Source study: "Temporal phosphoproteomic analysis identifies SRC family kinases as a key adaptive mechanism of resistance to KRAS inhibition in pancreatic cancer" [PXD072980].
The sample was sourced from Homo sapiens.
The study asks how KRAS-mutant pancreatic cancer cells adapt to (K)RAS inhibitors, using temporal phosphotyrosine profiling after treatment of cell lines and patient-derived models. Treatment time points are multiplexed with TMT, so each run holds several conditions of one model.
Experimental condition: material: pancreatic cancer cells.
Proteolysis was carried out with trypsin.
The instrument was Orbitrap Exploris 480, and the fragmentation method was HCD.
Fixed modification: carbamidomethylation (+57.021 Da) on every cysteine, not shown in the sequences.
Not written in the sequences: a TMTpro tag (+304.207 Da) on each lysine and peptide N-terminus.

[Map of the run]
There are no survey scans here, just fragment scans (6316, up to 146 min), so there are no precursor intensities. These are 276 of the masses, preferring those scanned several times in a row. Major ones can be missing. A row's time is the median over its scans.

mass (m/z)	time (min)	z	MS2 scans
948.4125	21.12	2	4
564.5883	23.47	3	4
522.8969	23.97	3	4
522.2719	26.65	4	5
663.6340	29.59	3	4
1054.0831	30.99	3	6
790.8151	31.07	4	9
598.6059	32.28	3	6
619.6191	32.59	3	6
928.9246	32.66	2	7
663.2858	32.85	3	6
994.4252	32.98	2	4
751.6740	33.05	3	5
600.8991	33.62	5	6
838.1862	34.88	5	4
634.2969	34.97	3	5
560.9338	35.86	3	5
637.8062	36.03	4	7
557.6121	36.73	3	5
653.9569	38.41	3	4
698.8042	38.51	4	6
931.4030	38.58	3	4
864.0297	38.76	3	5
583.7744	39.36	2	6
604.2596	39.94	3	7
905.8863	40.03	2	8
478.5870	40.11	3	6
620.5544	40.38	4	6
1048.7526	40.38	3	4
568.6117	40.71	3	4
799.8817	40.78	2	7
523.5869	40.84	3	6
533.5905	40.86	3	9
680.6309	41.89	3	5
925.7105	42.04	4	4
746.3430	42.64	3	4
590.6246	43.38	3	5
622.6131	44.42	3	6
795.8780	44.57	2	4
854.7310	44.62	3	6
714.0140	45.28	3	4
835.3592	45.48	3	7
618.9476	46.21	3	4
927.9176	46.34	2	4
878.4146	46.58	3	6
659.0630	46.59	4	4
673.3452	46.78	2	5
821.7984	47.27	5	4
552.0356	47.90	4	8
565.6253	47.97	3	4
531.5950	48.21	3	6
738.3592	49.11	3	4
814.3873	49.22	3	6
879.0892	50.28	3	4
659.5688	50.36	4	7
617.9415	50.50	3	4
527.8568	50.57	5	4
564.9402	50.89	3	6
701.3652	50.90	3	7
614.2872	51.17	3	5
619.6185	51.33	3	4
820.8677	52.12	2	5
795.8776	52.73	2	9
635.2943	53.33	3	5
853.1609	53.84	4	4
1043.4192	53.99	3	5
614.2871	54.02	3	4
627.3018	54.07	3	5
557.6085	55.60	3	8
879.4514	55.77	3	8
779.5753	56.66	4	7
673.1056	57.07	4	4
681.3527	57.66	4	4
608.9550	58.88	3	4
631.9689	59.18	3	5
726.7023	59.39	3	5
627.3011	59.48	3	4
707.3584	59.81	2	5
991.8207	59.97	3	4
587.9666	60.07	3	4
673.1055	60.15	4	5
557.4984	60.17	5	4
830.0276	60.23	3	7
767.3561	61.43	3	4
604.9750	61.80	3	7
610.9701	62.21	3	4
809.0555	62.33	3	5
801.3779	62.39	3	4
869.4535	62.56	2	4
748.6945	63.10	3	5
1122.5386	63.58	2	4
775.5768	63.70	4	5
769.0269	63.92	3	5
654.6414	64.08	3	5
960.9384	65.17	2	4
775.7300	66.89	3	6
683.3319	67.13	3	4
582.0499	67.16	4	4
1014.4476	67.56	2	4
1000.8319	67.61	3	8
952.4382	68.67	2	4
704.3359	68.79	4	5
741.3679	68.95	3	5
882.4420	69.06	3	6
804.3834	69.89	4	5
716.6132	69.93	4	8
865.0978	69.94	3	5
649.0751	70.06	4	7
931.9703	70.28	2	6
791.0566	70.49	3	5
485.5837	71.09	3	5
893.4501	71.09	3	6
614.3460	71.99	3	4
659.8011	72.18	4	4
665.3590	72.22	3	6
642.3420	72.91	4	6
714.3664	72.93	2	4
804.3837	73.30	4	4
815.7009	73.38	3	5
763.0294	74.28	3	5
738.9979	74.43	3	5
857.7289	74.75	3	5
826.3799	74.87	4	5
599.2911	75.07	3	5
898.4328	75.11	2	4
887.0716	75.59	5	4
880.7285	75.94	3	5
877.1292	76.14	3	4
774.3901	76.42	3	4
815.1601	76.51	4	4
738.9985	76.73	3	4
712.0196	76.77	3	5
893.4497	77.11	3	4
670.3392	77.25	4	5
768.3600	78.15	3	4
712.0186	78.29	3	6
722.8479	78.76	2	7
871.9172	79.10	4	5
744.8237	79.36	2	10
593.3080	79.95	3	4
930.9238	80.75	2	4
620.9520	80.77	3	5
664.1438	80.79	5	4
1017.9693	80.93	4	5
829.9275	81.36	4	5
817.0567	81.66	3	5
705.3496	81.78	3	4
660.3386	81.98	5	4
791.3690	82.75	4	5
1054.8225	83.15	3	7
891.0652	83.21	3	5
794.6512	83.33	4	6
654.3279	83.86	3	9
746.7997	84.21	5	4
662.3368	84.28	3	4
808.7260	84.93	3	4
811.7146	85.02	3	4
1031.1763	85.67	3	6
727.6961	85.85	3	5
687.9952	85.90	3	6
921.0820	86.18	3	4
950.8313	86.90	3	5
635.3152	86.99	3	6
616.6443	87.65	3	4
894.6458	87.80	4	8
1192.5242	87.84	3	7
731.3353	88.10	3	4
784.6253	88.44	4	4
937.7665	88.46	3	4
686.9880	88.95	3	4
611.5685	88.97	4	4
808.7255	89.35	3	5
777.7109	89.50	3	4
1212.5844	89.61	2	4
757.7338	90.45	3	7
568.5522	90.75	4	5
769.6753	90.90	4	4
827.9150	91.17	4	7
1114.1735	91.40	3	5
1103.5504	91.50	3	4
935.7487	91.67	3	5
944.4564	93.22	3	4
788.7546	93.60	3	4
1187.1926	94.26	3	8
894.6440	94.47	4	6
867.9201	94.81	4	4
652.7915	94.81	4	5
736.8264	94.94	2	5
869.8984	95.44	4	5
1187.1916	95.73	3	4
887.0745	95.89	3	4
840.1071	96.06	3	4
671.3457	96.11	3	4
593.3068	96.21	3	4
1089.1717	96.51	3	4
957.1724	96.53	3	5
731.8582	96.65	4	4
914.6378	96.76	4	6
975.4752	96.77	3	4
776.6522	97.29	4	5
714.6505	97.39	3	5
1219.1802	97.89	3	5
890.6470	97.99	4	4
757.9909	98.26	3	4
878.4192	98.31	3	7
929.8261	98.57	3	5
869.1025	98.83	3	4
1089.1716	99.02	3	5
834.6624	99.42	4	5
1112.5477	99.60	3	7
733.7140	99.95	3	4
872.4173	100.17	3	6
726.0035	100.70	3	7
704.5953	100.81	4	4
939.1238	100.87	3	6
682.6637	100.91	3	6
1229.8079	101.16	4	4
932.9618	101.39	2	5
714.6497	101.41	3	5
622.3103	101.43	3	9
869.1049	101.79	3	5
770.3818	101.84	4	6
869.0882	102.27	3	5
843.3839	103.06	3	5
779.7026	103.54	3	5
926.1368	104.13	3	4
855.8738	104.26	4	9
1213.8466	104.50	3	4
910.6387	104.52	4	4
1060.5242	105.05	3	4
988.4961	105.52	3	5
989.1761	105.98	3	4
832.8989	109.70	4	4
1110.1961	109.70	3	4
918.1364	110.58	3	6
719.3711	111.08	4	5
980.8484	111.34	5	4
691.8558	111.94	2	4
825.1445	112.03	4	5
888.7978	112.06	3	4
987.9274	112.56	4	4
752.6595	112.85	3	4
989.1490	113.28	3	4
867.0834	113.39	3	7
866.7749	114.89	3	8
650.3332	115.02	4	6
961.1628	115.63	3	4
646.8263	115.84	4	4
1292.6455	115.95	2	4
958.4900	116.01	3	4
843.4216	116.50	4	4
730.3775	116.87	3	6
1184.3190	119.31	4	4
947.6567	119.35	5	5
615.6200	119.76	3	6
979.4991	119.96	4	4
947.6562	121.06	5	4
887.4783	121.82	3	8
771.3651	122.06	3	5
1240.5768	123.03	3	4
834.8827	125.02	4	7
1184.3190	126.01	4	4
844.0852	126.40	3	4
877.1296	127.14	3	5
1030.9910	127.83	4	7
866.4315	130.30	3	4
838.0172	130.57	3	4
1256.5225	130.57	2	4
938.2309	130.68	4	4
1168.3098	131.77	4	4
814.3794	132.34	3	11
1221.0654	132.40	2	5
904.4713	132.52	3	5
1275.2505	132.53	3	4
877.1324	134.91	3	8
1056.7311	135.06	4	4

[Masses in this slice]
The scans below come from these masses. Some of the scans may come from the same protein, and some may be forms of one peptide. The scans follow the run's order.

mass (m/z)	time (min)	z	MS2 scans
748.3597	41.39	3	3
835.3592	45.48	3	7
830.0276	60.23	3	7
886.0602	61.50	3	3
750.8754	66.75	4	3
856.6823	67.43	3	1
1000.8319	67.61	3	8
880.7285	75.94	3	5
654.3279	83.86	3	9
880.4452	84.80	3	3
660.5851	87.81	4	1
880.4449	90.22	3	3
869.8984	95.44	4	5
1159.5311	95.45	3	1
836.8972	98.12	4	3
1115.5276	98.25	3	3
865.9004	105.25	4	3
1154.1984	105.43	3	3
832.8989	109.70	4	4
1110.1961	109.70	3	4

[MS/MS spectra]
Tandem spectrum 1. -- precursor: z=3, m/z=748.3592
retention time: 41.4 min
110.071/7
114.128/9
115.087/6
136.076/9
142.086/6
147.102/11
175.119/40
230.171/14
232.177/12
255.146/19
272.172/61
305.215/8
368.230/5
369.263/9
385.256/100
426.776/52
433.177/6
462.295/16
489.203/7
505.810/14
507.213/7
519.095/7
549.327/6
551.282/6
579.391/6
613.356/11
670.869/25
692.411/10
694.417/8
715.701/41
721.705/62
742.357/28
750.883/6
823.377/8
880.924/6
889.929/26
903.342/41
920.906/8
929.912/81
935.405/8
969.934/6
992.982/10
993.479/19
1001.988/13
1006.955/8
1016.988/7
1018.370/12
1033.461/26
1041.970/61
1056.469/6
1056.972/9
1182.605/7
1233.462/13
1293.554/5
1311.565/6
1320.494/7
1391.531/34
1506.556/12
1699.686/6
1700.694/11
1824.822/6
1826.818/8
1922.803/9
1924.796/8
Peak identities:
- 175.12: y1
- 272.17: y2
- 385.26: y3
- 903.34: y6
- 1018.37: y7
- 1233.46: y9
- 1320.49: y10
- 1391.53: y11
- 1506.56: y12
- 369.26: b1++
- 426.78: b2++
- 462.30: b3++
- 505.81: b4++
- 549.33: b5++
- 613.36: b6++
- 670.87: b7++
- 750.88: b8++
- 929.91: b10++
- 255.15: y2-NH3
- 368.23: y3-NH3
- 920.91: b10-H2O++
- 715.70: p-H3PO4+++
- 742.36: p-H2O+++
- 519.10: DCY(+79.97) internal
- 136.08: immonium Y
- 305.22: tag ion
Candidate: KDASSQDCY(+79.97)DIPR
Probability correct: 99%
From: GRB2-associated-binding protein 1 (GAB1, Q13480)

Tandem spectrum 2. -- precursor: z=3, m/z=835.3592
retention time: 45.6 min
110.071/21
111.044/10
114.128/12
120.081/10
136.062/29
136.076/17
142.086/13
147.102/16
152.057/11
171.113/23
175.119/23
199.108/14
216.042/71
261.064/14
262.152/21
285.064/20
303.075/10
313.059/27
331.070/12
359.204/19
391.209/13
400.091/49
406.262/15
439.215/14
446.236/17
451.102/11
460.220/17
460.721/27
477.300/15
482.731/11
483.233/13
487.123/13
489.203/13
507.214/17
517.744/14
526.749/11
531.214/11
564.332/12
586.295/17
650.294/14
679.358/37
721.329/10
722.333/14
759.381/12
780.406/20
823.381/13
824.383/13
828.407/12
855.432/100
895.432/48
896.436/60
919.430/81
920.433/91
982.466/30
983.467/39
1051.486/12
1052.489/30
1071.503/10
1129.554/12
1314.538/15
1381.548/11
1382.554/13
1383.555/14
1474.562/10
Peak identities:
- 175.12: y1
- 262.15: y2
- 359.20: y3
- 446.24: y4
- 650.29: y6
- 721.33: y7
- 919.43: y9
- 460.22: y9++
- 406.26: b1
- 477.30: b2
- 564.33: b3
- 679.36: b4
- 780.41: b5
- 895.43: b6
- 982.47: b7
- 586.30: y6-CH4SO
- 855.43: y9-CH4SO
- 1051.49: b8-H2O
- 136.08: immonium Y
- 216.04: immonium Y(ph)
- 920.43: y9 iso1
Candidate: TASDTDSSY(+79.97)CIPTAGM(+15.99)SPSR
Probability correct: 90%
From: GRB2-associated-binding protein 1 (GAB1, Q13480)

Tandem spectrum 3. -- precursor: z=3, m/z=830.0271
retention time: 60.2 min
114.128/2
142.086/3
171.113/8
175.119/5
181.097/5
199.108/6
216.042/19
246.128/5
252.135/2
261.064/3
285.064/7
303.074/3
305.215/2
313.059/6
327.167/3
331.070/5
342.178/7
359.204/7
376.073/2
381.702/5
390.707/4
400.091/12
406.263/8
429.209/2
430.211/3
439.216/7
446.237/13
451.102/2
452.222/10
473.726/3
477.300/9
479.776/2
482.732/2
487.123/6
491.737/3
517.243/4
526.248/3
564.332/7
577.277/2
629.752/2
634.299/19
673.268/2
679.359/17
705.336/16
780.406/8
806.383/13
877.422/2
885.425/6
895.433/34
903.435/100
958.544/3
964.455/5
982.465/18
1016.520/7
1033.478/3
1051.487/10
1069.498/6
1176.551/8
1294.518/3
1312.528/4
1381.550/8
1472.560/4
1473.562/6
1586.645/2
Relative to scan 2, this peptide measures about 16.00 Da lighter. Shared peaks include scan 2's b3, b4, b5, b6, b7, y1, y3 and y4. Shifted by that mass, divided by the ion's charge: that scan's y6 to 634.30, y7 to 705.34, y9 to 903.44, y9++ to 452.22.
Peak identities:
- 175.12: y1
- 359.20: y3
- 446.24: y4
- 577.28: y5
- 634.30: y6
- 705.34: y7
- 806.38: y8
- 903.44: y9
- 452.22: y9++
- 1016.52: y10
- 1176.55: y11
- 406.26: b1
- 477.30: b2
- 564.33: b3
- 679.36: b4
- 780.41: b5
- 895.43: b6
- 982.47: b7
- 1069.50: b8
- 1312.53: b9
- 1472.56: b10
- 342.18: y3-NH3
- 429.21: y4-NH3
- 885.43: y9-H2O
- 877.42: b6-H2O
- 964.46: b7-H2O
- 1051.49: b8-H2O
- 1294.52: b9-H2O
- 171.11: PT-CO internal
- 181.10: PT-H2O internal
- 199.11: PT internal
- 303.07: SY(+79.97)-CO internal
- 313.06: SY(+79.97)-H2O internal
- 327.17: PTAG internal
- 331.07: SY(+79.97) internal
- 216.04: immonium Y(ph)
- 305.22: tag ion
- 1473.56: b10 iso1
Candidate: TASDTDSSY(+79.97)CIPTAGMSPSR
Probability correct: 95%
From: GRB2-associated-binding protein 1 (GAB1, Q13480)

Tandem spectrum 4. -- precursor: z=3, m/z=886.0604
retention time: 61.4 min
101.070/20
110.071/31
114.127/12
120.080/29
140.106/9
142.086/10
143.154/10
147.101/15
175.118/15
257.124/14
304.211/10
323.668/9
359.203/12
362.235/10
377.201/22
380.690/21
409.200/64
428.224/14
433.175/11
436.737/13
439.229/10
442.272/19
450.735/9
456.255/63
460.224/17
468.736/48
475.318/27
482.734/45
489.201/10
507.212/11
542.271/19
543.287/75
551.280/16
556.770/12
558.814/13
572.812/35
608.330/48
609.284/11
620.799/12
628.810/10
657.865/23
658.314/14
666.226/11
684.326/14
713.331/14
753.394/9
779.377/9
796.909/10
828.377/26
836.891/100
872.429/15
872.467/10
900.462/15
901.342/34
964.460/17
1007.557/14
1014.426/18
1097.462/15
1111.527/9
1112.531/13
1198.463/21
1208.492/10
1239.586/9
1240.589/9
Peak identities:
- 175.12: y1
- 359.20: y3
- 456.26: y4
- 543.29: y5
- 658.31: y6
- 901.34: y7
- 1014.43: y8
- 442.27: b1
- 323.67: b3++
- 380.69: b4++
- 409.20: b5++
- 964.46: b6
- 482.73: b6++
- 1111.53: b7
- 1239.59: b8
- 684.33: b9++
- 439.23: y4-NH3
- 1097.46: y9-CH4SO
- 753.39: b5-CH4SO
- 900.46: b6-CH4SO
- 101.07: immonium Q
- 110.07: immonium H
- 120.08: immonium F
- 1240.59: b8 iso1
Candidate: HGM(+15.99)NGFFQQQM(+15.99)IY(+79.97)DSPPSR
Probability correct: 99%
From: GRB2-associated-binding protein 1 (GAB1, Q13480)

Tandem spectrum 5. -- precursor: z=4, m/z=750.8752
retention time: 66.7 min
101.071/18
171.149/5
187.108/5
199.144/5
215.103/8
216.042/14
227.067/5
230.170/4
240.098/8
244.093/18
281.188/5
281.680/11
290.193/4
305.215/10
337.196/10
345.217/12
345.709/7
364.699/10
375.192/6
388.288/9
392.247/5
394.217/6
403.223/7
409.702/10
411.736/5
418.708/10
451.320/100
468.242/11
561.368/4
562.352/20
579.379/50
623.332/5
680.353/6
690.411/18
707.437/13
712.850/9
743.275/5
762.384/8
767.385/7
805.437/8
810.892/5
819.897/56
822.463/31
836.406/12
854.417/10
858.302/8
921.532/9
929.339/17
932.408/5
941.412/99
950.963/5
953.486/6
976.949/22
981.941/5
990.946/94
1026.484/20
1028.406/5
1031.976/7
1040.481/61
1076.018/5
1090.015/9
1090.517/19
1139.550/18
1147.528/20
Peak identities:
- 451.32: y1
- 579.38: y2
- 290.19: y2++
- 707.44: y3
- 822.46: y4
- 411.74: y4++
- 921.53: y5
- 392.25: b1
- 623.33: b4
- 680.35: b5
- 767.39: b6
- 854.42: b7
- 953.49: b8
- 1139.55: b10
- 712.85: b12++
- 762.38: b13++
- 819.90: b14++
- 941.41: b15++
- 990.95: b16++
- 1040.48: b17++
- 1090.02: b18++
- 1147.53: b19++
- 561.37: y2-H2O
- 562.35: y2-NH3
- 281.68: y2-NH3++
- 690.41: y3-NH3
- 345.71: y3-NH3++
- 805.44: y4-NH3
- 403.22: y4-NH3++
- 836.41: b7-H2O
- 810.89: b14-H2O++
- 932.41: b15-H2O++
- 981.94: b16-H2O++
- 1031.98: b17-NH3++
- 171.15: VV-CO internal
- 187.11: SV internal
- 199.14: VV internal
- 215.10: VD internal
- 244.09: DQ internal
- 101.07: immonium Q
- 216.04: immonium Y(ph)
- 305.22: tag ion
- 1090.52: b18++ iso1
Candidate: SSGSGSSVADERVDY(+79.97)VVVDQQK
Probability correct: 99%
From: GRB2-associated-binding protein 1 (GAB1, Q13480)

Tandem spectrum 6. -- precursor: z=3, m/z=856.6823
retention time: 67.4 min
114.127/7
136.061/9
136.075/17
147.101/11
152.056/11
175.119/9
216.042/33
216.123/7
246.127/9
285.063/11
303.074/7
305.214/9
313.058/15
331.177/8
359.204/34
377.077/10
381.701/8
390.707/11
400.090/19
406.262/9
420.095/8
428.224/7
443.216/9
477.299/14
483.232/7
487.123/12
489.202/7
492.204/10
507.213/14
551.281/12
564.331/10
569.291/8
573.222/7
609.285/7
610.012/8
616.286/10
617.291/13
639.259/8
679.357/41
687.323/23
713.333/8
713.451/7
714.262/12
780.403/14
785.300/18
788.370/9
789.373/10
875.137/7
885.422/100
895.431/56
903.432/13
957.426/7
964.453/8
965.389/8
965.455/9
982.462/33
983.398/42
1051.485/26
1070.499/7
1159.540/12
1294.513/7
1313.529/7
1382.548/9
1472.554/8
Against scan 3, this peptide measures about 79.97 Da heavier. Recurring here: that scan's b3, b4, b5, b6, b7, b10, y1 and y3. Moved by the same mass, divided by the ion's charge: that scan's y6 to 714.26, y7 to 785.30, y9 to 983.40, y9++ to 492.20.
Peak identities:
- 175.12: y1
- 359.20: y3
- 714.26: y6
- 785.30: y7
- 983.40: y9
- 492.20: y9++
- 406.26: b1
- 477.30: b2
- 564.33: b3
- 679.36: b4
- 780.40: b5
- 895.43: b6
- 982.46: b7
- 1472.55: b10
- 428.22: y4-H3PO4
- 616.29: y6-H3PO4
- 687.32: y7-H3PO4
- 788.37: y8-H3PO4
- 885.42: y9-H3PO4
- 965.39: y9-H2O
- 443.22: y9-H3PO4++
- 964.45: b7-H2O
- 1051.49: b8-H2O
- 1294.51: b9-H2O
- 136.08: immonium Y
- 216.04: immonium Y(ph)
- 305.21: tag ion
- 965.46: b7-H2O iso1
Candidate: TASDTDSSY(+79.97)CIPTAGMS(+79.97)PSR
Probability correct: 95%
From: GRB2-associated-binding protein 1 (GAB1, Q13480)

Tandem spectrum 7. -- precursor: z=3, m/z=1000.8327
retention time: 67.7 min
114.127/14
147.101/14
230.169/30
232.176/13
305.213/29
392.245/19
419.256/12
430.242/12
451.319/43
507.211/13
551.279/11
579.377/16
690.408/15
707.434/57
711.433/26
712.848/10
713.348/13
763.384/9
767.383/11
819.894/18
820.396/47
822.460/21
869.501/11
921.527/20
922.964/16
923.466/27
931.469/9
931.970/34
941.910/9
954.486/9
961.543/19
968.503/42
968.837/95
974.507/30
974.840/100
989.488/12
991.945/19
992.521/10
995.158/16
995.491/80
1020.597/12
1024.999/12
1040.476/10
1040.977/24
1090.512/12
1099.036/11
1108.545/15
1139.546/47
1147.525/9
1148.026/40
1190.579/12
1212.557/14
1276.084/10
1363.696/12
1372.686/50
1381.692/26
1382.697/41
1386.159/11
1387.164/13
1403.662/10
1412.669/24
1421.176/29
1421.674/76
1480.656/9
Same neutral mass as scan 5, in a different charge state. Recurring here: scan 5's b14++, b17++, b19++, y1, y2, y3, y4 and y5.
Peak identities:
- 451.32: y1
- 579.38: y2
- 707.43: y3
- 822.46: y4
- 921.53: y5
- 1020.60: y6
- 931.47: y12++
- 392.25: b1
- 767.38: b6
- 1139.55: b10
- 712.85: b12++
- 819.89: b14++
- 1040.48: b17++
- 1147.53: b19++
- 690.41: y3-NH3
- 922.96: y12-NH3++
- 1108.55: y16-H2O++
- 995.16: p-NH3+++
- 305.21: tag ion
- 713.35: b12++ iso1
- 923.47: y12-NH3++ iso1
- 1040.98: b17++ iso1
Candidate: SSGSGSSVADERVDY(+79.97)VVVDQQK
Probability correct: 99%
From: GRB2-associated-binding protein 1 (GAB1, Q13480)

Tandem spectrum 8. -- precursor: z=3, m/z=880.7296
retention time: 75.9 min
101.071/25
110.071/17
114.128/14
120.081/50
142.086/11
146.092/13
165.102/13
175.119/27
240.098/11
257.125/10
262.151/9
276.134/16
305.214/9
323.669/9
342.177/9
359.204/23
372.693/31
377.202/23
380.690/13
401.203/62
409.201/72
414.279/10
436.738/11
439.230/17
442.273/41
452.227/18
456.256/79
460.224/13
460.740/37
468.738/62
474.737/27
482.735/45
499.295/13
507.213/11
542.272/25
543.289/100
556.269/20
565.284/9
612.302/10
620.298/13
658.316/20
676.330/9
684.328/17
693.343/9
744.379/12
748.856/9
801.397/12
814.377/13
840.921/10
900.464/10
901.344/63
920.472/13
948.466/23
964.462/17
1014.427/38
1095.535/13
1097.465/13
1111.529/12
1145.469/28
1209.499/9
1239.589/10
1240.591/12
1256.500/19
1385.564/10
Against scan 4, the neutral mass is about 15.99 Da lighter. Shared peaks include that scan's b9++, y1, y3, y4, y5, y6, y7 and y8.
Peak identities:
- 175.12: y1
- 262.15: y2
- 359.20: y3
- 456.26: y4
- 543.29: y5
- 658.32: y6
- 901.34: y7
- 1014.43: y8
- 1145.47: y9
- 442.27: b1
- 499.30: b2
- 323.67: b3++
- 380.69: b4++
- 409.20: b5++
- 964.46: b6
- 482.74: b6++
- 1111.53: b7
- 556.27: b7++
- 1239.59: b8
- 620.30: b8++
- 684.33: b9++
- 342.18: y3-NH3
- 439.23: y4-NH3
- 1256.50: y10-NH3
- 900.46: b6-CH4SO
- 414.28: a1
- 257.13: QQ internal
- 276.13: FQ internal
- 101.07: immonium Q
- 110.07: immonium H
- 120.08: immonium F
- 305.21: tag ion
- 1240.59: b8 iso1
Candidate: HGM(+15.99)NGFFQQQMIY(+79.97)DSPPSR
Probability correct: 99%
From: GRB2-associated-binding protein 1 (GAB1, Q13480)

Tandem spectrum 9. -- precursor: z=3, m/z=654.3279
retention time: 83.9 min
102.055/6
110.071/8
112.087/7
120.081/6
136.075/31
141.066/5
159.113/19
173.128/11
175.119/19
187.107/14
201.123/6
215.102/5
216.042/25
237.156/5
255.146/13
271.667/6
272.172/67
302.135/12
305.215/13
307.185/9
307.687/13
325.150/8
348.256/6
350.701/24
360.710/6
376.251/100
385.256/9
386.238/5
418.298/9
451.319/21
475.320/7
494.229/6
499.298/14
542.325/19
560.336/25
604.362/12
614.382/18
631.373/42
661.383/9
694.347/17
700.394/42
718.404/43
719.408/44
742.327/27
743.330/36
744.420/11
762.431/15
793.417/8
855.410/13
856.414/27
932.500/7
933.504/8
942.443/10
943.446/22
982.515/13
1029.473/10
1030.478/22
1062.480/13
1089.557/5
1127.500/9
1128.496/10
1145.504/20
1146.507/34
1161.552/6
Peak identities:
- 175.12: y1
- 272.17: y2
- 385.26: y3
- 499.30: y4
- 742.33: y5
- 855.41: y6
- 942.44: y7
- 1029.47: y8
- 376.25: b1
- 560.34: b3
- 631.37: b4
- 718.40: b5
- 932.50: b7
- 255.15: y2-NH3
- 542.33: b3-H2O
- 700.39: b5-H2O
- 348.26: a1
- 159.11: SV-CO internal
- 173.13: SL-CO internal
- 187.11: SV internal
- 201.12: SL internal
- 215.10: VD internal
- 302.14: SVD internal
- 112.09: immonium R-NH3
- 136.08: immonium Y
- 216.04: immonium Y(ph)
- 305.22: tag ion
Candidate: APSASVDSSLY(+79.97)NLPR
Probability correct: 99%
From: GRB2-associated-binding protein 1 (GAB1, Q13480)

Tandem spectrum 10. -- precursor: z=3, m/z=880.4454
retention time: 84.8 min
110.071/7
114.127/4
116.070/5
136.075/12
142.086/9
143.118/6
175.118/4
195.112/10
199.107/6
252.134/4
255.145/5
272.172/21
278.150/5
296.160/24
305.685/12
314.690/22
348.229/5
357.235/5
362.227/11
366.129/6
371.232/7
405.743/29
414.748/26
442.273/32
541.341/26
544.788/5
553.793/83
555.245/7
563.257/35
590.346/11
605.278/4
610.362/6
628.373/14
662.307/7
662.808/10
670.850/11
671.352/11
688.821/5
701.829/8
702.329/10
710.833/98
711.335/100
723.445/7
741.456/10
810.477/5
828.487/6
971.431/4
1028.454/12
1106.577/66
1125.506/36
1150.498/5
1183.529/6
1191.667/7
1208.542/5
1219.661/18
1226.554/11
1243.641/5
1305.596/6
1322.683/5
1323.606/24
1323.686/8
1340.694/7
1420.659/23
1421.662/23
Peak identities:
- 175.12: y1
- 272.17: y2
- 971.43: y7
- 1028.45: y8
- 1125.51: y9
- 563.26: y9++
- 1226.55: y10
- 1323.61: y11
- 662.31: y11++
- 1420.66: y12
- 710.83: y12++
- 442.27: b1
- 541.34: b2
- 628.37: b3
- 314.69: b3++
- 741.46: b4
- 371.23: b4++
- 828.49: b5
- 414.75: b5++
- 1106.58: b7
- 553.79: b7++
- 1219.66: b8
- 255.15: y2-NH3
- 1208.54: y10-H2O
- 1305.60: y11-H2O
- 701.83: y12-H2O++
- 610.36: b3-H2O
- 305.69: b3-H2O++
- 723.45: b4-H2O
- 362.23: b4-H2O++
- 810.48: b5-H2O
- 405.74: b5-H2O++
- 544.79: b7-H2O++
- 1191.67: a8
- 195.11: PP internal
- 199.11: PT internal
- 278.15: PPT-H2O internal
- 296.16: PPT internal
- 366.13: SYD internal
- 110.07: immonium H
- 136.08: immonium Y
- 662.81: y11++ iso1
- 702.33: y12-H2O++ iso1
- 711.34: y12++ iso1
- 1421.66: y12 iso1
Candidate: HVSISYDIPPTPGNTY(+79.97)QIPR
Probability correct: 99%
From: GRB2-associated-binding protein 1 (GAB1, Q13480)

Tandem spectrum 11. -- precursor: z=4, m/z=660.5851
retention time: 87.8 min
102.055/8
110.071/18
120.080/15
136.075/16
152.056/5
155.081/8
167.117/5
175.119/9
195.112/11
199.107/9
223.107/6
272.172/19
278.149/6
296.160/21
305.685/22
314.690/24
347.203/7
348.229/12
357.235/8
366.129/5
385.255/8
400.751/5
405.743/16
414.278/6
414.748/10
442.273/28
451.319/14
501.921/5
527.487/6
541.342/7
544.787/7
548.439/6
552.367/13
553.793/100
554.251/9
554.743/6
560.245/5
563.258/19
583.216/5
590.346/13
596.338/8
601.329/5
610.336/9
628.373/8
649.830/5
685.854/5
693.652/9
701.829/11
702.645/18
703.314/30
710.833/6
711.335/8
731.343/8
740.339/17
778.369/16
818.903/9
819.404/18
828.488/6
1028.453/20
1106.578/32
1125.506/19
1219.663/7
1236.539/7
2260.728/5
Same neutral mass as scan 10, in a different charge state, but 3 min later. The peaks in common include scan 10's b7++, b8, y1, y2, y8, y9, y9++ and y12++.
Peak identities:
- 175.12: y1
- 272.17: y2
- 385.26: y3
- 1028.45: y8
- 1125.51: y9
- 563.26: y9++
- 710.83: y12++
- 442.27: b1
- 541.34: b2
- 628.37: b3
- 314.69: b3++
- 828.49: b5
- 414.75: b5++
- 1106.58: b7
- 553.79: b7++
- 1219.66: b8
- 610.34: b8++
- 554.25: y9-H2O++
- 554.74: y9-NH3++
- 701.83: y12-H2O++
- 305.69: b3-H2O++
- 405.74: b5-H2O++
- 544.79: b7-H2O++
- 601.33: b8-H2O++
- 414.28: a1
- 155.08: PG internal
- 167.12: PP-CO internal
- 195.11: PP internal
- 199.11: PT internal
- 278.15: PPT-H2O internal
- 296.16: PPT internal
- 366.13: SYD internal
- 110.07: immonium H
- 136.08: immonium Y
- 711.34: y12++ iso1
Candidate: HVSISYDIPPTPGNTY(+79.97)QIPR
Probability correct: 99%
From: GRB2-associated-binding protein 1 (GAB1, Q13480)

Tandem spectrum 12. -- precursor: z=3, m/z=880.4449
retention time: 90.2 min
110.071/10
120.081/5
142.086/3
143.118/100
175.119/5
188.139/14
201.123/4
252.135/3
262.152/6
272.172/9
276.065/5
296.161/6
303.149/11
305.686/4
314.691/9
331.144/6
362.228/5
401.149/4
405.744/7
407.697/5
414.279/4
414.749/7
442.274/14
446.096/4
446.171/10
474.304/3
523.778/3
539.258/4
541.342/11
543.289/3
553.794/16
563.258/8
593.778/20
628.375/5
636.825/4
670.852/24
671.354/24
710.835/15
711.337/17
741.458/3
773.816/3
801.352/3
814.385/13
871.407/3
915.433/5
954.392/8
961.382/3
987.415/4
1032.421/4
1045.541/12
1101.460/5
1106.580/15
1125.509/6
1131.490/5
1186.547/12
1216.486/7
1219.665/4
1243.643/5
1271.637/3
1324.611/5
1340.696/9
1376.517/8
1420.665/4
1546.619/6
The same precursor as scan 10, but 5 min later. Shared peaks include that scan's b7++, b8, y1, y2, y9, y9++, y12 and y12++.
Peak identities:
- 175.12: y1
- 272.17: y2
- 1125.51: y9
- 563.26: y9++
- 1420.67: y12
- 710.84: y12++
- 442.27: b1
- 541.34: b2
- 628.38: b3
- 314.69: b3++
- 741.46: b4
- 414.75: b5++
- 1106.58: b7
- 553.79: b7++
- 1219.67: b8
- 305.69: b3-H2O++
- 362.23: b4-H2O++
- 405.74: b5-H2O++
- 414.28: a1
- 296.16: PPT internal
- 110.07: immonium H
- 711.34: y12++ iso1
Candidate: HVSISYDIPPTPGNTY(+79.97)QIPR
Probability correct: 85%
Other possibilities: HVSISY(+79.97)DIPPTPGNTYQIPR - 15%
From: GRB2-associated-binding protein 1 (GAB1, Q13480)

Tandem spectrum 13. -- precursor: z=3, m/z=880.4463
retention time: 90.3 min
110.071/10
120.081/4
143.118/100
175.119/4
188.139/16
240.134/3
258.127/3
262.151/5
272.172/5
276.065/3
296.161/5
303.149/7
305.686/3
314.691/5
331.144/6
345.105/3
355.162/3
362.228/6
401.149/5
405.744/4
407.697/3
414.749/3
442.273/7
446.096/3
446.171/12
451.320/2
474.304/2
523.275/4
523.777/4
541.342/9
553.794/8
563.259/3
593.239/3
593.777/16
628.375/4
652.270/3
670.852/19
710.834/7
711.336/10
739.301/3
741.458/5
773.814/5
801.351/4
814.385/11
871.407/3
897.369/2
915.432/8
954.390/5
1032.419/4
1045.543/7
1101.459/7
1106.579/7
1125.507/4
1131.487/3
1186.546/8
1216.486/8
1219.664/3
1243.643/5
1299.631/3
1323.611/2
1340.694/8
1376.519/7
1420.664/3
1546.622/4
Same precursor as scan 10, but 6 min later. A modification may sit on another residue here, which would move the fragments between the two sites. The peaks in common include scan 10's b1, b2, b3, b3++, b4, b5++, y1 and y2.
Peak identities:
- 175.12: y1
- 272.17: y2
- 1045.54: y9
- 523.28: y9++
- 1243.64: y11
- 1340.69: y12
- 670.85: y12++
- 442.27: b1
- 541.34: b2
- 628.38: b3
- 314.69: b3++
- 741.46: b4
- 414.75: b5++
- 1186.55: b7
- 593.78: b7++
- 1299.63: b8
- 305.69: b3-H2O++
- 362.23: b4-H2O++
- 405.74: b5-H2O++
- 296.16: PPT internal
- 446.10: SY(+79.97)D internal
- 110.07: immonium H
- 523.78: y9++ iso1
Candidate: HVSISY(+79.97)DIPPTPGNTYQIPR
Probability correct: 95%
From: GRB2-associated-binding protein 1 (GAB1, Q13480)

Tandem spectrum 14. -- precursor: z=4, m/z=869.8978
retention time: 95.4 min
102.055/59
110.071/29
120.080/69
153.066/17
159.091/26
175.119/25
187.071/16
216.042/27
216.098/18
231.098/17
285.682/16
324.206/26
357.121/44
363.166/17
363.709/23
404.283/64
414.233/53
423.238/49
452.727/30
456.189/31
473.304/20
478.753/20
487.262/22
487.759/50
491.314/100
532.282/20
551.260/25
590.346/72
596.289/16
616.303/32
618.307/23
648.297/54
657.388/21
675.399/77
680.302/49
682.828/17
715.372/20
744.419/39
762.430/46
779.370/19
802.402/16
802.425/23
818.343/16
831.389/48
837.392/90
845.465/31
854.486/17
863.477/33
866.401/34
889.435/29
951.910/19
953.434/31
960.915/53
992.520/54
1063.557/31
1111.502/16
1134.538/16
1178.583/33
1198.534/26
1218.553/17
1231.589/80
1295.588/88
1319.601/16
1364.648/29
Peak identities:
- 175.12: y1
- 551.26: y4
- 680.30: y5
- 779.37: y6
- 866.40: y7
- 953.43: y8
- 1111.50: y10
- 1198.53: y11
- 1295.59: y12
- 648.30: y12++
- 404.28: b1
- 491.31: b2
- 675.40: b4
- 762.43: b5
- 863.48: b6
- 992.52: b7
- 1063.56: b8
- 1178.58: b9
- 1364.65: b11
- 153.07: y2-NH3++
- 487.26: y4-CH4SO
- 616.30: y5-CH4SO
- 715.37: y6-CH4SO
- 802.40: y7-CH4SO
- 889.44: y8-CH4SO
- 1134.54: y11-CH4SO
- 1231.59: y12-CH4SO
- 473.30: b2-H2O
- 657.39: b4-H2O
- 744.42: b5-H2O
- 845.47: b6-H2O
- 187.07: AD internal
- 231.10: TE internal
- 102.06: immonium E
- 120.08: immonium F
Candidate: VSPSSTEADGELYVFNT(+79.97)PSGTSSVETQM(+15.99)R
Probability correct: 90%
Other possibilities: VSPSSTEADGELY(+79.97)VFNTPSGTSSVETQM(+15.99)R - 10%
From: GRB2-associated-binding protein 1 (GAB1, Q13480)

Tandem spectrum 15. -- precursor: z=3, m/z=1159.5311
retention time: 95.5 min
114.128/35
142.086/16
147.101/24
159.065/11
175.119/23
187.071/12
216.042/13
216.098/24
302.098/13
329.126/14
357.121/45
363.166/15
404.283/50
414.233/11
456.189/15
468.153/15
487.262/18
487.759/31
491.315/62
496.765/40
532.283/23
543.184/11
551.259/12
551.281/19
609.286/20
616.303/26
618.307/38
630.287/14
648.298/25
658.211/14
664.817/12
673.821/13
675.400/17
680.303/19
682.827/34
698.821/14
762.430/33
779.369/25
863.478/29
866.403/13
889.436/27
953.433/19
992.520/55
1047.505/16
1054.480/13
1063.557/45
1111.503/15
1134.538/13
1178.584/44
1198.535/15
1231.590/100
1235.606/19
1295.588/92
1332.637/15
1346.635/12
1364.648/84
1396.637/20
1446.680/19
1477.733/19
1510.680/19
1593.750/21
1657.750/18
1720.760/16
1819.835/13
Same neutral mass as scan 14, at another charge and at about the same time. A modification may sit on another residue here, which would move the fragments between the two sites. Shared peaks include that scan's y5, y6, y7, y8, y10, y11, y12 and y12++.
Peak identities:
- 175.12: y1
- 551.26: y4
- 680.30: y5
- 779.37: y6
- 866.40: y7
- 953.43: y8
- 1054.48: y9
- 1111.50: y10
- 1198.54: y11
- 1295.59: y12
- 648.30: y12++
- 1396.64: y13
- 698.82: y13++
- 1510.68: y14
- 1657.75: y15
- 404.28: b1
- 491.32: b2
- 675.40: b4
- 762.43: b5
- 863.48: b6
- 992.52: b7
- 1063.56: b8
- 1178.58: b9
- 1235.61: b10
- 1364.65: b11
- 1477.73: b12
- 1720.76: b13
- 1819.84: b14
- 487.26: y4-CH4SO
- 616.30: y5-CH4SO
- 889.44: y8-CH4SO
- 1047.51: y10-CH4SO
- 1134.54: y11-CH4SO
- 1231.59: y12-CH4SO
- 1332.64: y13-CH4SO
- 1446.68: y14-CH4SO
- 1593.75: y15-CH4SO
- 1346.64: b11-H2O
- 187.07: AD internal
- 216.10: NT internal
- 302.10: DGE internal
- 329.13: LY(+79.97)-CO internal
- 357.12: LY(+79.97) internal
- 363.17: FNT internal
- 456.19: LY(+79.97)V internal
- 543.18: GELY(+79.97) internal
- 216.04: immonium Y(ph)
Candidate: VSPSSTEADGELY(+79.97)VFNTPSGTSSVETQM(+15.99)R
Probability correct: 99%
From: GRB2-associated-binding protein 1 (GAB1, Q13480)

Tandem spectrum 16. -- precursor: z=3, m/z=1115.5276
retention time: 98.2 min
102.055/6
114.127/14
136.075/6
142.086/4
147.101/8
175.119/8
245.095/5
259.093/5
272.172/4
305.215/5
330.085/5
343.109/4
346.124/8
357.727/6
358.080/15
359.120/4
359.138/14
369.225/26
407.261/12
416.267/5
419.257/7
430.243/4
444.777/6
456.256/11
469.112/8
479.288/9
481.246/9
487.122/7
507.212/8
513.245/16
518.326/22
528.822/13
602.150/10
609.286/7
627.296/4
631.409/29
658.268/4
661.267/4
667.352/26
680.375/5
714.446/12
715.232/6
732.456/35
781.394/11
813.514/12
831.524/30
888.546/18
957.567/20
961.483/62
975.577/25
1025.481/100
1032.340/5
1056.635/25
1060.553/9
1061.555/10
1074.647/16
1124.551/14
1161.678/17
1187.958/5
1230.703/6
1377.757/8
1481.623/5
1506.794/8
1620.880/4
Peak identities:
- 175.12: y1
- 272.17: y2
- 369.23: y3
- 456.26: y4
- 667.35: y6
- 781.39: y7
- 1025.48: y9
- 513.25: y9++
- 1124.55: y10
- 1481.62: y12
- 419.26: b1
- 518.33: b2
- 631.41: b3
- 732.46: b4
- 831.52: b5
- 888.55: b6
- 975.58: b7
- 1074.65: b8
- 1161.68: b9
- 1377.76: b11
- 1506.79: b12
- 961.48: y9-CH4SO
- 481.25: y9-CH4SO++
- 1060.55: y10-CH4SO
- 714.45: b4-H2O
- 813.51: b5-H2O
- 957.57: b7-H2O
- 1056.64: b8-H2O
- 1230.70: b10-H2O
- 245.10: PM(+15.99) internal
- 259.09: EE internal
- 330.09: NY(+79.97)-CO internal
- 346.12: SEE internal
- 358.08: NY(+79.97) internal
- 359.12: DEN internal
- 359.14: PM(+15.99)N internal
- 469.11: ENY(+79.97)-H2O internal
- 487.12: ENY(+79.97) internal
- 602.15: DENY(+79.97) internal
- 102.06: immonium E
- 136.08: immonium Y
- 305.22: tag ion
- 1061.56: y10-CH4SO iso1
Candidate: NVLTVGSVSSEELDENY(+79.97)VPM(+15.99)NPNSPPR
Probability correct: 99%
From: GRB2-associated-binding protein 1 (GAB1, Q13480)

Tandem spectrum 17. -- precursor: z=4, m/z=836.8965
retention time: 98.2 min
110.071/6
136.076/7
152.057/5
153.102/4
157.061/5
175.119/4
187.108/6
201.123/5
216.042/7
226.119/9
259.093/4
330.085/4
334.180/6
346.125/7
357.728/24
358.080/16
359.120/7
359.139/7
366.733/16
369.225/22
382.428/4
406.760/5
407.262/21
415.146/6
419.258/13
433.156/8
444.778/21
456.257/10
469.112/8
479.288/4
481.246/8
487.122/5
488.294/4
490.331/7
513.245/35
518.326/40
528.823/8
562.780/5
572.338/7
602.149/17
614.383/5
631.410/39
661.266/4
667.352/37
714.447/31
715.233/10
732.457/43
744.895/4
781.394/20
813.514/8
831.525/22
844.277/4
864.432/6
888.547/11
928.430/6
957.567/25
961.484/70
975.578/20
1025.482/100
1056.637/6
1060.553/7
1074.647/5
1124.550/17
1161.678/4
Peak identities:
- 175.12: y1
- 369.23: y3
- 456.26: y4
- 667.35: y6
- 334.18: y6++
- 781.39: y7
- 928.43: y8
- 1025.48: y9
- 513.25: y9++
- 1124.55: y10
- 562.78: y10++
- 419.26: b1
- 518.33: b2
- 631.41: b3
- 732.46: b4
- 831.53: b5
- 888.55: b6
- 975.58: b7
- 1074.65: b8
- 864.43: y8-CH4SO
- 961.48: y9-CH4SO
- 481.25: y9-CH4SO++
- 1060.55: y10-CH4SO
- 614.38: b3-NH3
- 714.45: b4-H2O
- 813.51: b5-H2O
- 957.57: b7-H2O
- 1056.64: b8-H2O
- 490.33: a2
- 187.11: SV internal
- 201.12: TV internal
- 259.09: EE internal
- 346.13: SEE internal
- 359.12: DEN internal
- 359.14: PM(+15.99)N internal
- 136.08: immonium Y
Candidate: NVLTVGSVS(+79.97)SEELDENYVPM(+15.99)NPNSPPR
Probability correct: 40%
Other possibilities: NVLTVGSVSS(+79.97)EELDENYVPM(+15.99)NPNSPPR - 35%; NVLTVGSVSSEELDENY(+79.97)VPM(+15.99)NPNSPPR - 20%
From: GRB2-associated-binding protein 1 (GAB1, Q13480)

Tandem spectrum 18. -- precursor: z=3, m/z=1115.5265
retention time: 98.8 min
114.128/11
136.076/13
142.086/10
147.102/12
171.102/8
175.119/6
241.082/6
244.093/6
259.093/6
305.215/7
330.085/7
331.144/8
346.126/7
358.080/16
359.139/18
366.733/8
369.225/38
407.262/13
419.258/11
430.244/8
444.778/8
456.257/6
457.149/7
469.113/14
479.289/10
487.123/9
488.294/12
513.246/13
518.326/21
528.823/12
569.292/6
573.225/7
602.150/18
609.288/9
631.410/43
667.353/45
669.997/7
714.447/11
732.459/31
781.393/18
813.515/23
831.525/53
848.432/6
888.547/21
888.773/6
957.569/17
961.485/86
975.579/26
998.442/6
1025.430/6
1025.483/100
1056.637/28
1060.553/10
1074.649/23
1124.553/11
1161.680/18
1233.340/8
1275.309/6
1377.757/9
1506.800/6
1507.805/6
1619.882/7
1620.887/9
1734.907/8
The same precursor as scan 16. Shared peaks include scan 16's y1, y3, y4, y6, y7, y9, y9++ and y10.
Peak identities:
- 175.12: y1
- 369.23: y3
- 456.26: y4
- 667.35: y6
- 781.39: y7
- 1025.48: y9
- 513.25: y9++
- 1124.55: y10
- 419.26: b1
- 518.33: b2
- 631.41: b3
- 732.46: b4
- 831.53: b5
- 888.55: b6
- 975.58: b7
- 1074.65: b8
- 1161.68: b9
- 1377.76: b11
- 1506.80: b12
- 1619.88: b13
- 1734.91: b14
- 961.49: y9-CH4SO
- 1060.55: y10-CH4SO
- 714.45: b4-H2O
- 813.52: b5-H2O
- 957.57: b7-H2O
- 1056.64: b8-H2O
- 241.08: EE-H2O internal
- 244.09: EN internal
- 259.09: EE internal
- 330.09: NY(+79.97)-CO internal
- 346.13: SEE internal
- 358.08: NY(+79.97) internal
- 359.14: PM(+15.99)N internal
- 457.15: NY(+79.97)V internal
- 469.11: ENY(+79.97)-H2O internal
- 487.12: ENY(+79.97) internal
- 602.15: DENY(+79.97) internal
- 136.08: immonium Y
- 305.22: tag ion
- 1507.81: b12 iso1
- 1620.89: b13 iso1
Candidate: NVLTVGSVSSEELDENY(+79.97)VPM(+15.99)NPNSPPR
Probability correct: 99%
From: GRB2-associated-binding protein 1 (GAB1, Q13480)

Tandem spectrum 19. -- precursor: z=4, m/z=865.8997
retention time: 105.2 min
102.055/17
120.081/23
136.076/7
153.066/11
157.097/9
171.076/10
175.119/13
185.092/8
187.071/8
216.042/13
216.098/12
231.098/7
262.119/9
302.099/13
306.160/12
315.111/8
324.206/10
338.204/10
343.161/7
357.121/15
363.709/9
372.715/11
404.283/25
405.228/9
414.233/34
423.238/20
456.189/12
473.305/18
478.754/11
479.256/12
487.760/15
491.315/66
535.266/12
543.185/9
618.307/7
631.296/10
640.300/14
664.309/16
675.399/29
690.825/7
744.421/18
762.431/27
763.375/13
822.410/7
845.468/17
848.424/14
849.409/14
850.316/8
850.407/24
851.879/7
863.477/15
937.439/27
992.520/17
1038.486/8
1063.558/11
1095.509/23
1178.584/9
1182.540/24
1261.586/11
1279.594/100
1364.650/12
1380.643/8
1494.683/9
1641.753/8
Against scan 14, the neutral mass is about 15.99 Da lighter. Shared peaks include that scan's b4, b5, b6, b7, b8, b9, b11 and y1. Moved by the same mass: that scan's y4 to 535.27, y5 to 664.31, y6 to 763.38, y7 to 850.41, y8 to 937.44.
Peak identities:
- 175.12: y1
- 306.16: y2
- 535.27: y4
- 664.31: y5
- 763.38: y6
- 850.41: y7
- 937.44: y8
- 1038.49: y9
- 1095.51: y10
- 1182.54: y11
- 1279.59: y12
- 640.30: y12++
- 1380.64: y13
- 690.83: y13++
- 1494.68: y14
- 1641.75: y15
- 404.28: b1
- 491.32: b2
- 675.40: b4
- 762.43: b5
- 863.48: b6
- 992.52: b7
- 1063.56: b8
- 1178.58: b9
- 1364.65: b11
- 1261.59: y12-H2O
- 631.30: y12-H2O++
- 473.31: b2-H2O
- 744.42: b5-H2O
- 845.47: b6-H2O
- 157.10: SP-CO internal
- 185.09: SP internal
- 187.07: AD internal
- 216.10: NT internal
- 231.10: TE internal
- 262.12: FN internal
- 302.10: DGE internal
- 343.16: TPSG internal
- 357.12: LY(+79.97) internal
- 456.19: LY(+79.97)V internal
- 543.19: GELY(+79.97) internal
- 102.06: immonium E
- 120.08: immonium F
- 136.08: immonium Y
- 216.04: immonium Y(ph)
Candidate: VSPSSTEADGELY(+79.97)VFNTPSGTSSVETQMR
Probability correct: 99%
From: GRB2-associated-binding protein 1 (GAB1, Q13480)

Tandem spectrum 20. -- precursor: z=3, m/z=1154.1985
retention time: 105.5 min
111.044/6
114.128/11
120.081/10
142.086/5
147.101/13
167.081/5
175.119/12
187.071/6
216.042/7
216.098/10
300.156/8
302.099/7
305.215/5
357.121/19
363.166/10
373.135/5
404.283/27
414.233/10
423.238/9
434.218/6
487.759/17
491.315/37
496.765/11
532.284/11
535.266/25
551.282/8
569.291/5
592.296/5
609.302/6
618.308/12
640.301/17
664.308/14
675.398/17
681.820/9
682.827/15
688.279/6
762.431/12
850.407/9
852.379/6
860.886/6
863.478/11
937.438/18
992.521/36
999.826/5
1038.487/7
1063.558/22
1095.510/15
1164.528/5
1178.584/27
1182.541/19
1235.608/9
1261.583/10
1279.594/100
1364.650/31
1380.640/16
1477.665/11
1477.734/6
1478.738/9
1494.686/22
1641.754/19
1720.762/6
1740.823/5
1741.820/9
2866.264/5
The same neutral mass as scan 19, at another charge and at about the same time. Shared peaks include that scan's y9, y10, y11, y12, y12++, y13, y14 and y15.
Peak identities:
- 175.12: y1
- 434.22: y3
- 535.27: y4
- 664.31: y5
- 850.41: y7
- 937.44: y8
- 1038.49: y9
- 1095.51: y10
- 1182.54: y11
- 1279.59: y12
- 640.30: y12++
- 1380.64: y13
- 1494.69: y14
- 1641.75: y15
- 1740.82: y16
- 404.28: b1
- 491.32: b2
- 675.40: b4
- 762.43: b5
- 863.48: b6
- 992.52: b7
- 1063.56: b8
- 1178.58: b9
- 1235.61: b10
- 1364.65: b11
- 1477.73: b12
- 1720.76: b13
- 1164.53: y11-H2O
- 1261.58: y12-H2O
- 681.82: y13-H2O++
- 1477.67: y14-NH3
- 187.07: AD internal
- 216.10: NT internal
- 300.16: GEL internal
- 302.10: DGE internal
- 357.12: LY(+79.97) internal
- 363.17: FNT internal
- 373.14: EADG internal
- 120.08: immonium F
- 216.04: immonium Y(ph)
- 305.22: tag ion
- 1478.74: b12 iso1
- 1741.82: y16 iso1
Candidate: VSPSSTEADGELY(+79.97)VFNTPSGTSSVETQMR
Probability correct: 99%
From: GRB2-associated-binding protein 1 (GAB1, Q13480)

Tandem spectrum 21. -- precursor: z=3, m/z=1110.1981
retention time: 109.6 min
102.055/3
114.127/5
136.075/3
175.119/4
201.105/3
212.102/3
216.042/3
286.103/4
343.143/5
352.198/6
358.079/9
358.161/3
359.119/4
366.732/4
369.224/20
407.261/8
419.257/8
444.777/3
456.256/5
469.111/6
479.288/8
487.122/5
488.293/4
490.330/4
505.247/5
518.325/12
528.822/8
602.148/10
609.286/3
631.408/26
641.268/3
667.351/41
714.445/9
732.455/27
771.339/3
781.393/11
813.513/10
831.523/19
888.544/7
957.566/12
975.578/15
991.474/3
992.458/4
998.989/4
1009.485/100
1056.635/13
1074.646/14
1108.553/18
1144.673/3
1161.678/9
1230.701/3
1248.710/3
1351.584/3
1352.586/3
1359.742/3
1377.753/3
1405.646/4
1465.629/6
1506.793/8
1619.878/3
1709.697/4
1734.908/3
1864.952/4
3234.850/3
Relative to scan 18, the neutral mass is about 15.99 Da lighter. Shared peaks include that scan's b12, b13, b14, y1, y3, y4, y6 and y7. Moved by the same mass, divided by the ion's charge: that scan's y9 to 1009.49, y9++ to 505.25, y10 to 1108.55.
Peak identities:
- 175.12: y1
- 369.22: y3
- 456.26: y4
- 667.35: y6
- 781.39: y7
- 1009.49: y9
- 505.25: y9++
- 1108.55: y10
- 1351.58: y11
- 1465.63: y12
- 1709.70: y14
- 419.26: b1
- 518.33: b2
- 631.41: b3
- 732.46: b4
- 831.52: b5
- 888.54: b6
- 975.58: b7
- 1074.65: b8
- 1161.68: b9
- 1248.71: b10
- 1377.75: b11
- 1506.79: b12
- 1619.88: b13
- 1734.91: b14
- 352.20: y3-NH3
- 991.47: y9-H2O
- 992.46: y9-NH3
- 714.45: b4-H2O
- 813.51: b5-H2O
- 957.57: b7-H2O
- 1056.64: b8-H2O
- 1230.70: b10-H2O
- 1359.74: b11-H2O
- 490.33: a2
- 212.10: NP internal
- 343.14: PMN internal
- 358.08: NY(+79.97) internal
- 358.16: ELD internal
- 359.12: DEN internal
- 469.11: ENY(+79.97)-H2O internal
- 487.12: ENY(+79.97) internal
- 602.15: DENY(+79.97) internal
- 641.27: PMNPNS internal
- 102.06: immonium E
- 136.08: immonium Y
- 216.04: immonium Y(ph)
- 1352.59: y11 iso1
Candidate: NVLTVGSVSSEELDENY(+79.97)VPMNPNSPPR
Probability correct: 99%
From: GRB2-associated-binding protein 1 (GAB1, Q13480)

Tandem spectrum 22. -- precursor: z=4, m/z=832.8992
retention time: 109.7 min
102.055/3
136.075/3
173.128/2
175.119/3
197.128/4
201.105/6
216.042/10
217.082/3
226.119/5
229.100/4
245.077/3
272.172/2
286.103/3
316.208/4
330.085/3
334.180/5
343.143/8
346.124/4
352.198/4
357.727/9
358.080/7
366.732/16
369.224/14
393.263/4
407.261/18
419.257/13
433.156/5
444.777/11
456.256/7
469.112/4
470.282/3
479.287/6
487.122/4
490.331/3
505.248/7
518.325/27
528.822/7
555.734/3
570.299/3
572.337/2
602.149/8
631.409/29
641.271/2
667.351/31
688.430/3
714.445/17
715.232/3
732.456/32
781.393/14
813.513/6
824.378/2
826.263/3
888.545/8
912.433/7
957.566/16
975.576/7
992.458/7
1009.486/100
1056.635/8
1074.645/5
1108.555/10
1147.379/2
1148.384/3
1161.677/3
The same neutral mass as scan 21, at another charge and at about the same time. Recurring here: that scan's y1, y3, y4, y6, y7, y9, y9++ and y10.
Peak identities:
- 175.12: y1
- 272.17: y2
- 369.22: y3
- 456.26: y4
- 570.30: y5
- 667.35: y6
- 334.18: y6++
- 781.39: y7
- 912.43: y8
- 1009.49: y9
- 505.25: y9++
- 1108.56: y10
- 419.26: b1
- 518.33: b2
- 631.41: b3
- 732.46: b4
- 888.55: b6
- 975.58: b7
- 1074.65: b8
- 1161.68: b9
- 352.20: y3-NH3
- 992.46: y9-NH3
- 714.45: b4-H2O
- 813.51: b5-H2O
- 957.57: b7-H2O
- 1056.64: b8-H2O
- 490.33: a2
- 197.13: VP internal
- 201.11: PM-CO internal
- 217.08: SE internal
- 229.10: PM internal
- 245.08: DE internal
- 330.09: NY(+79.97)-CO internal
- 343.14: PMN internal
- 346.12: SEE internal
- 358.08: NY(+79.97) internal
- 433.16: SSEE internal
- 469.11: ENY(+79.97)-H2O internal
- 487.12: ENY(+79.97) internal
- 602.15: DENY(+79.97) internal
- 641.27: PMNPNS internal
- 102.06: immonium E
- 136.08: immonium Y
- 216.04: immonium Y(ph)
Candidate: NVLTVGSVSSEELDENY(+79.97)VPMNPNSPPR
Probability correct: 65%
Other possibilities: NVLTVGSVSS(+79.97)EELDENYVPMNPNSPPR - 20%
From: GRB2-associated-binding protein 1 (GAB1, Q13480)

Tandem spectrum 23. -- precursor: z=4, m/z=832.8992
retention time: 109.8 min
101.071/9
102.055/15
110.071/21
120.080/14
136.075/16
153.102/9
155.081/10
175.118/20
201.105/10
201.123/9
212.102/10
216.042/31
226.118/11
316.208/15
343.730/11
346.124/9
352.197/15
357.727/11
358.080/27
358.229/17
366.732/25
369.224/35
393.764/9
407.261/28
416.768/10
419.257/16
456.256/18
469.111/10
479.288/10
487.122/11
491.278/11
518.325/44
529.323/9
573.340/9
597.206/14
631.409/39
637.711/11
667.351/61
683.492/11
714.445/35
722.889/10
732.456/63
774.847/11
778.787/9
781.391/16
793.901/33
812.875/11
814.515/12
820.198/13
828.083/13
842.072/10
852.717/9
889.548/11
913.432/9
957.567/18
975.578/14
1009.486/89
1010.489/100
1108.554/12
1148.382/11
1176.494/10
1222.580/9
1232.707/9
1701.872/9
The same neutral mass as scan 21, in a different charge state and at about the same time. Recurring here: scan 21's b7, y1, y3, y4, y6, y7, y9 and y10.
Peak identities:
- 175.12: y1
- 369.22: y3
- 456.26: y4
- 667.35: y6
- 781.39: y7
- 1009.49: y9
- 1108.55: y10
- 419.26: b1
- 518.33: b2
- 631.41: b3
- 732.46: b4
- 975.58: b7
- 352.20: y3-NH3
- 714.45: b4-H2O
- 957.57: b7-H2O
- 201.12: TV internal
- 212.10: NP internal
- 346.12: SEE internal
- 358.08: NY(+79.97) internal
- 469.11: ENY(+79.97)-H2O internal
- 487.12: ENY(+79.97) internal
- 102.06: immonium E
- 136.08: immonium Y
- 216.04: immonium Y(ph)
- 1010.49: y9 iso1
Candidate: NVLTVGSVSSEELDENY(+79.97)VPMNPNSPPR
Probability correct: 75%
Other possibilities: NVLTVGSVS(+79.97)SEELDENYVPMNPNSPPR - 5%
From: GRB2-associated-binding protein 1 (GAB1, Q13480), if the peptide is right

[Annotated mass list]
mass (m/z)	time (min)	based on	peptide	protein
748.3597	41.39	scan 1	KDASSQDCY(+79.97)DIPR	GAB1
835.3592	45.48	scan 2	TASDTDSSY(+79.97)CIPTAGM(+15.99)SPSR	GAB1
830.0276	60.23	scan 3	TASDTDSSY(+79.97)CIPTAGMSPSR	GAB1
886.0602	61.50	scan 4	HGM(+15.99)NGFFQQQM(+15.99)IY(+79.97)DSPPSR	GAB1
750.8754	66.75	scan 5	SSGSGSSVADERVDY(+79.97)VVVDQQK	GAB1
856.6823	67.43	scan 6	TASDTDSSY(+79.97)CIPTAGMS(+79.97)PSR	GAB1
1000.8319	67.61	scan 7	SSGSGSSVADERVDY(+79.97)VVVDQQK	GAB1
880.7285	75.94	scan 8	HGM(+15.99)NGFFQQQMIY(+79.97)DSPPSR	GAB1
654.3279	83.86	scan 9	APSASVDSSLY(+79.97)NLPR	GAB1
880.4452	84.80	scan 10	HVSISYDIPPTPGNTY(+79.97)QIPR	GAB1
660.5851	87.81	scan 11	HVSISYDIPPTPGNTY(+79.97)QIPR	GAB1
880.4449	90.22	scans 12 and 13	HVSISY(+79.97)DIPPTPGNTYQIPR	GAB1
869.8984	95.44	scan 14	VSPSSTEADGELYVFNT(+79.97)PSGTSSVETQM(+15.99)R (site uncertain)	GAB1
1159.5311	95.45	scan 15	VSPSSTEADGELY(+79.97)VFNTPSGTSSVETQM(+15.99)R	GAB1
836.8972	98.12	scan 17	NVLTVGSVS(+79.97)SEELDENYVPM(+15.99)NPNSPPR (site uncertain)	GAB1
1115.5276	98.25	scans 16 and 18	NVLTVGSVSSEELDENY(+79.97)VPM(+15.99)NPNSPPR	GAB1
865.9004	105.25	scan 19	VSPSSTEADGELY(+79.97)VFNTPSGTSSVETQMR	GAB1
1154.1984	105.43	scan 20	VSPSSTEADGELY(+79.97)VFNTPSGTSSVETQMR	GAB1
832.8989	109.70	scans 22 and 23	NVLTVGSVSSEELDENY(+79.97)VPMNPNSPPR (uncertain)	GAB1, if the peptide is right
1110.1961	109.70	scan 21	NVLTVGSVSSEELDENY(+79.97)VPMNPNSPPR	GAB1

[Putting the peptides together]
- Scans 1, 2, 3, 4, 5, 6, 7, 8, 9, 10, 11, 12, 13, 14, 15, 16, 17, 18, 19, 20, 21 and 22: 8 peptides of GRB2-associated-binding protein 1 (GAB1, Q13480). These scans cover residues 230-263, 273-321, 365-384, 398-410, 431-457 and 645-666 of its 694 residues. Scan 23 may belong here too.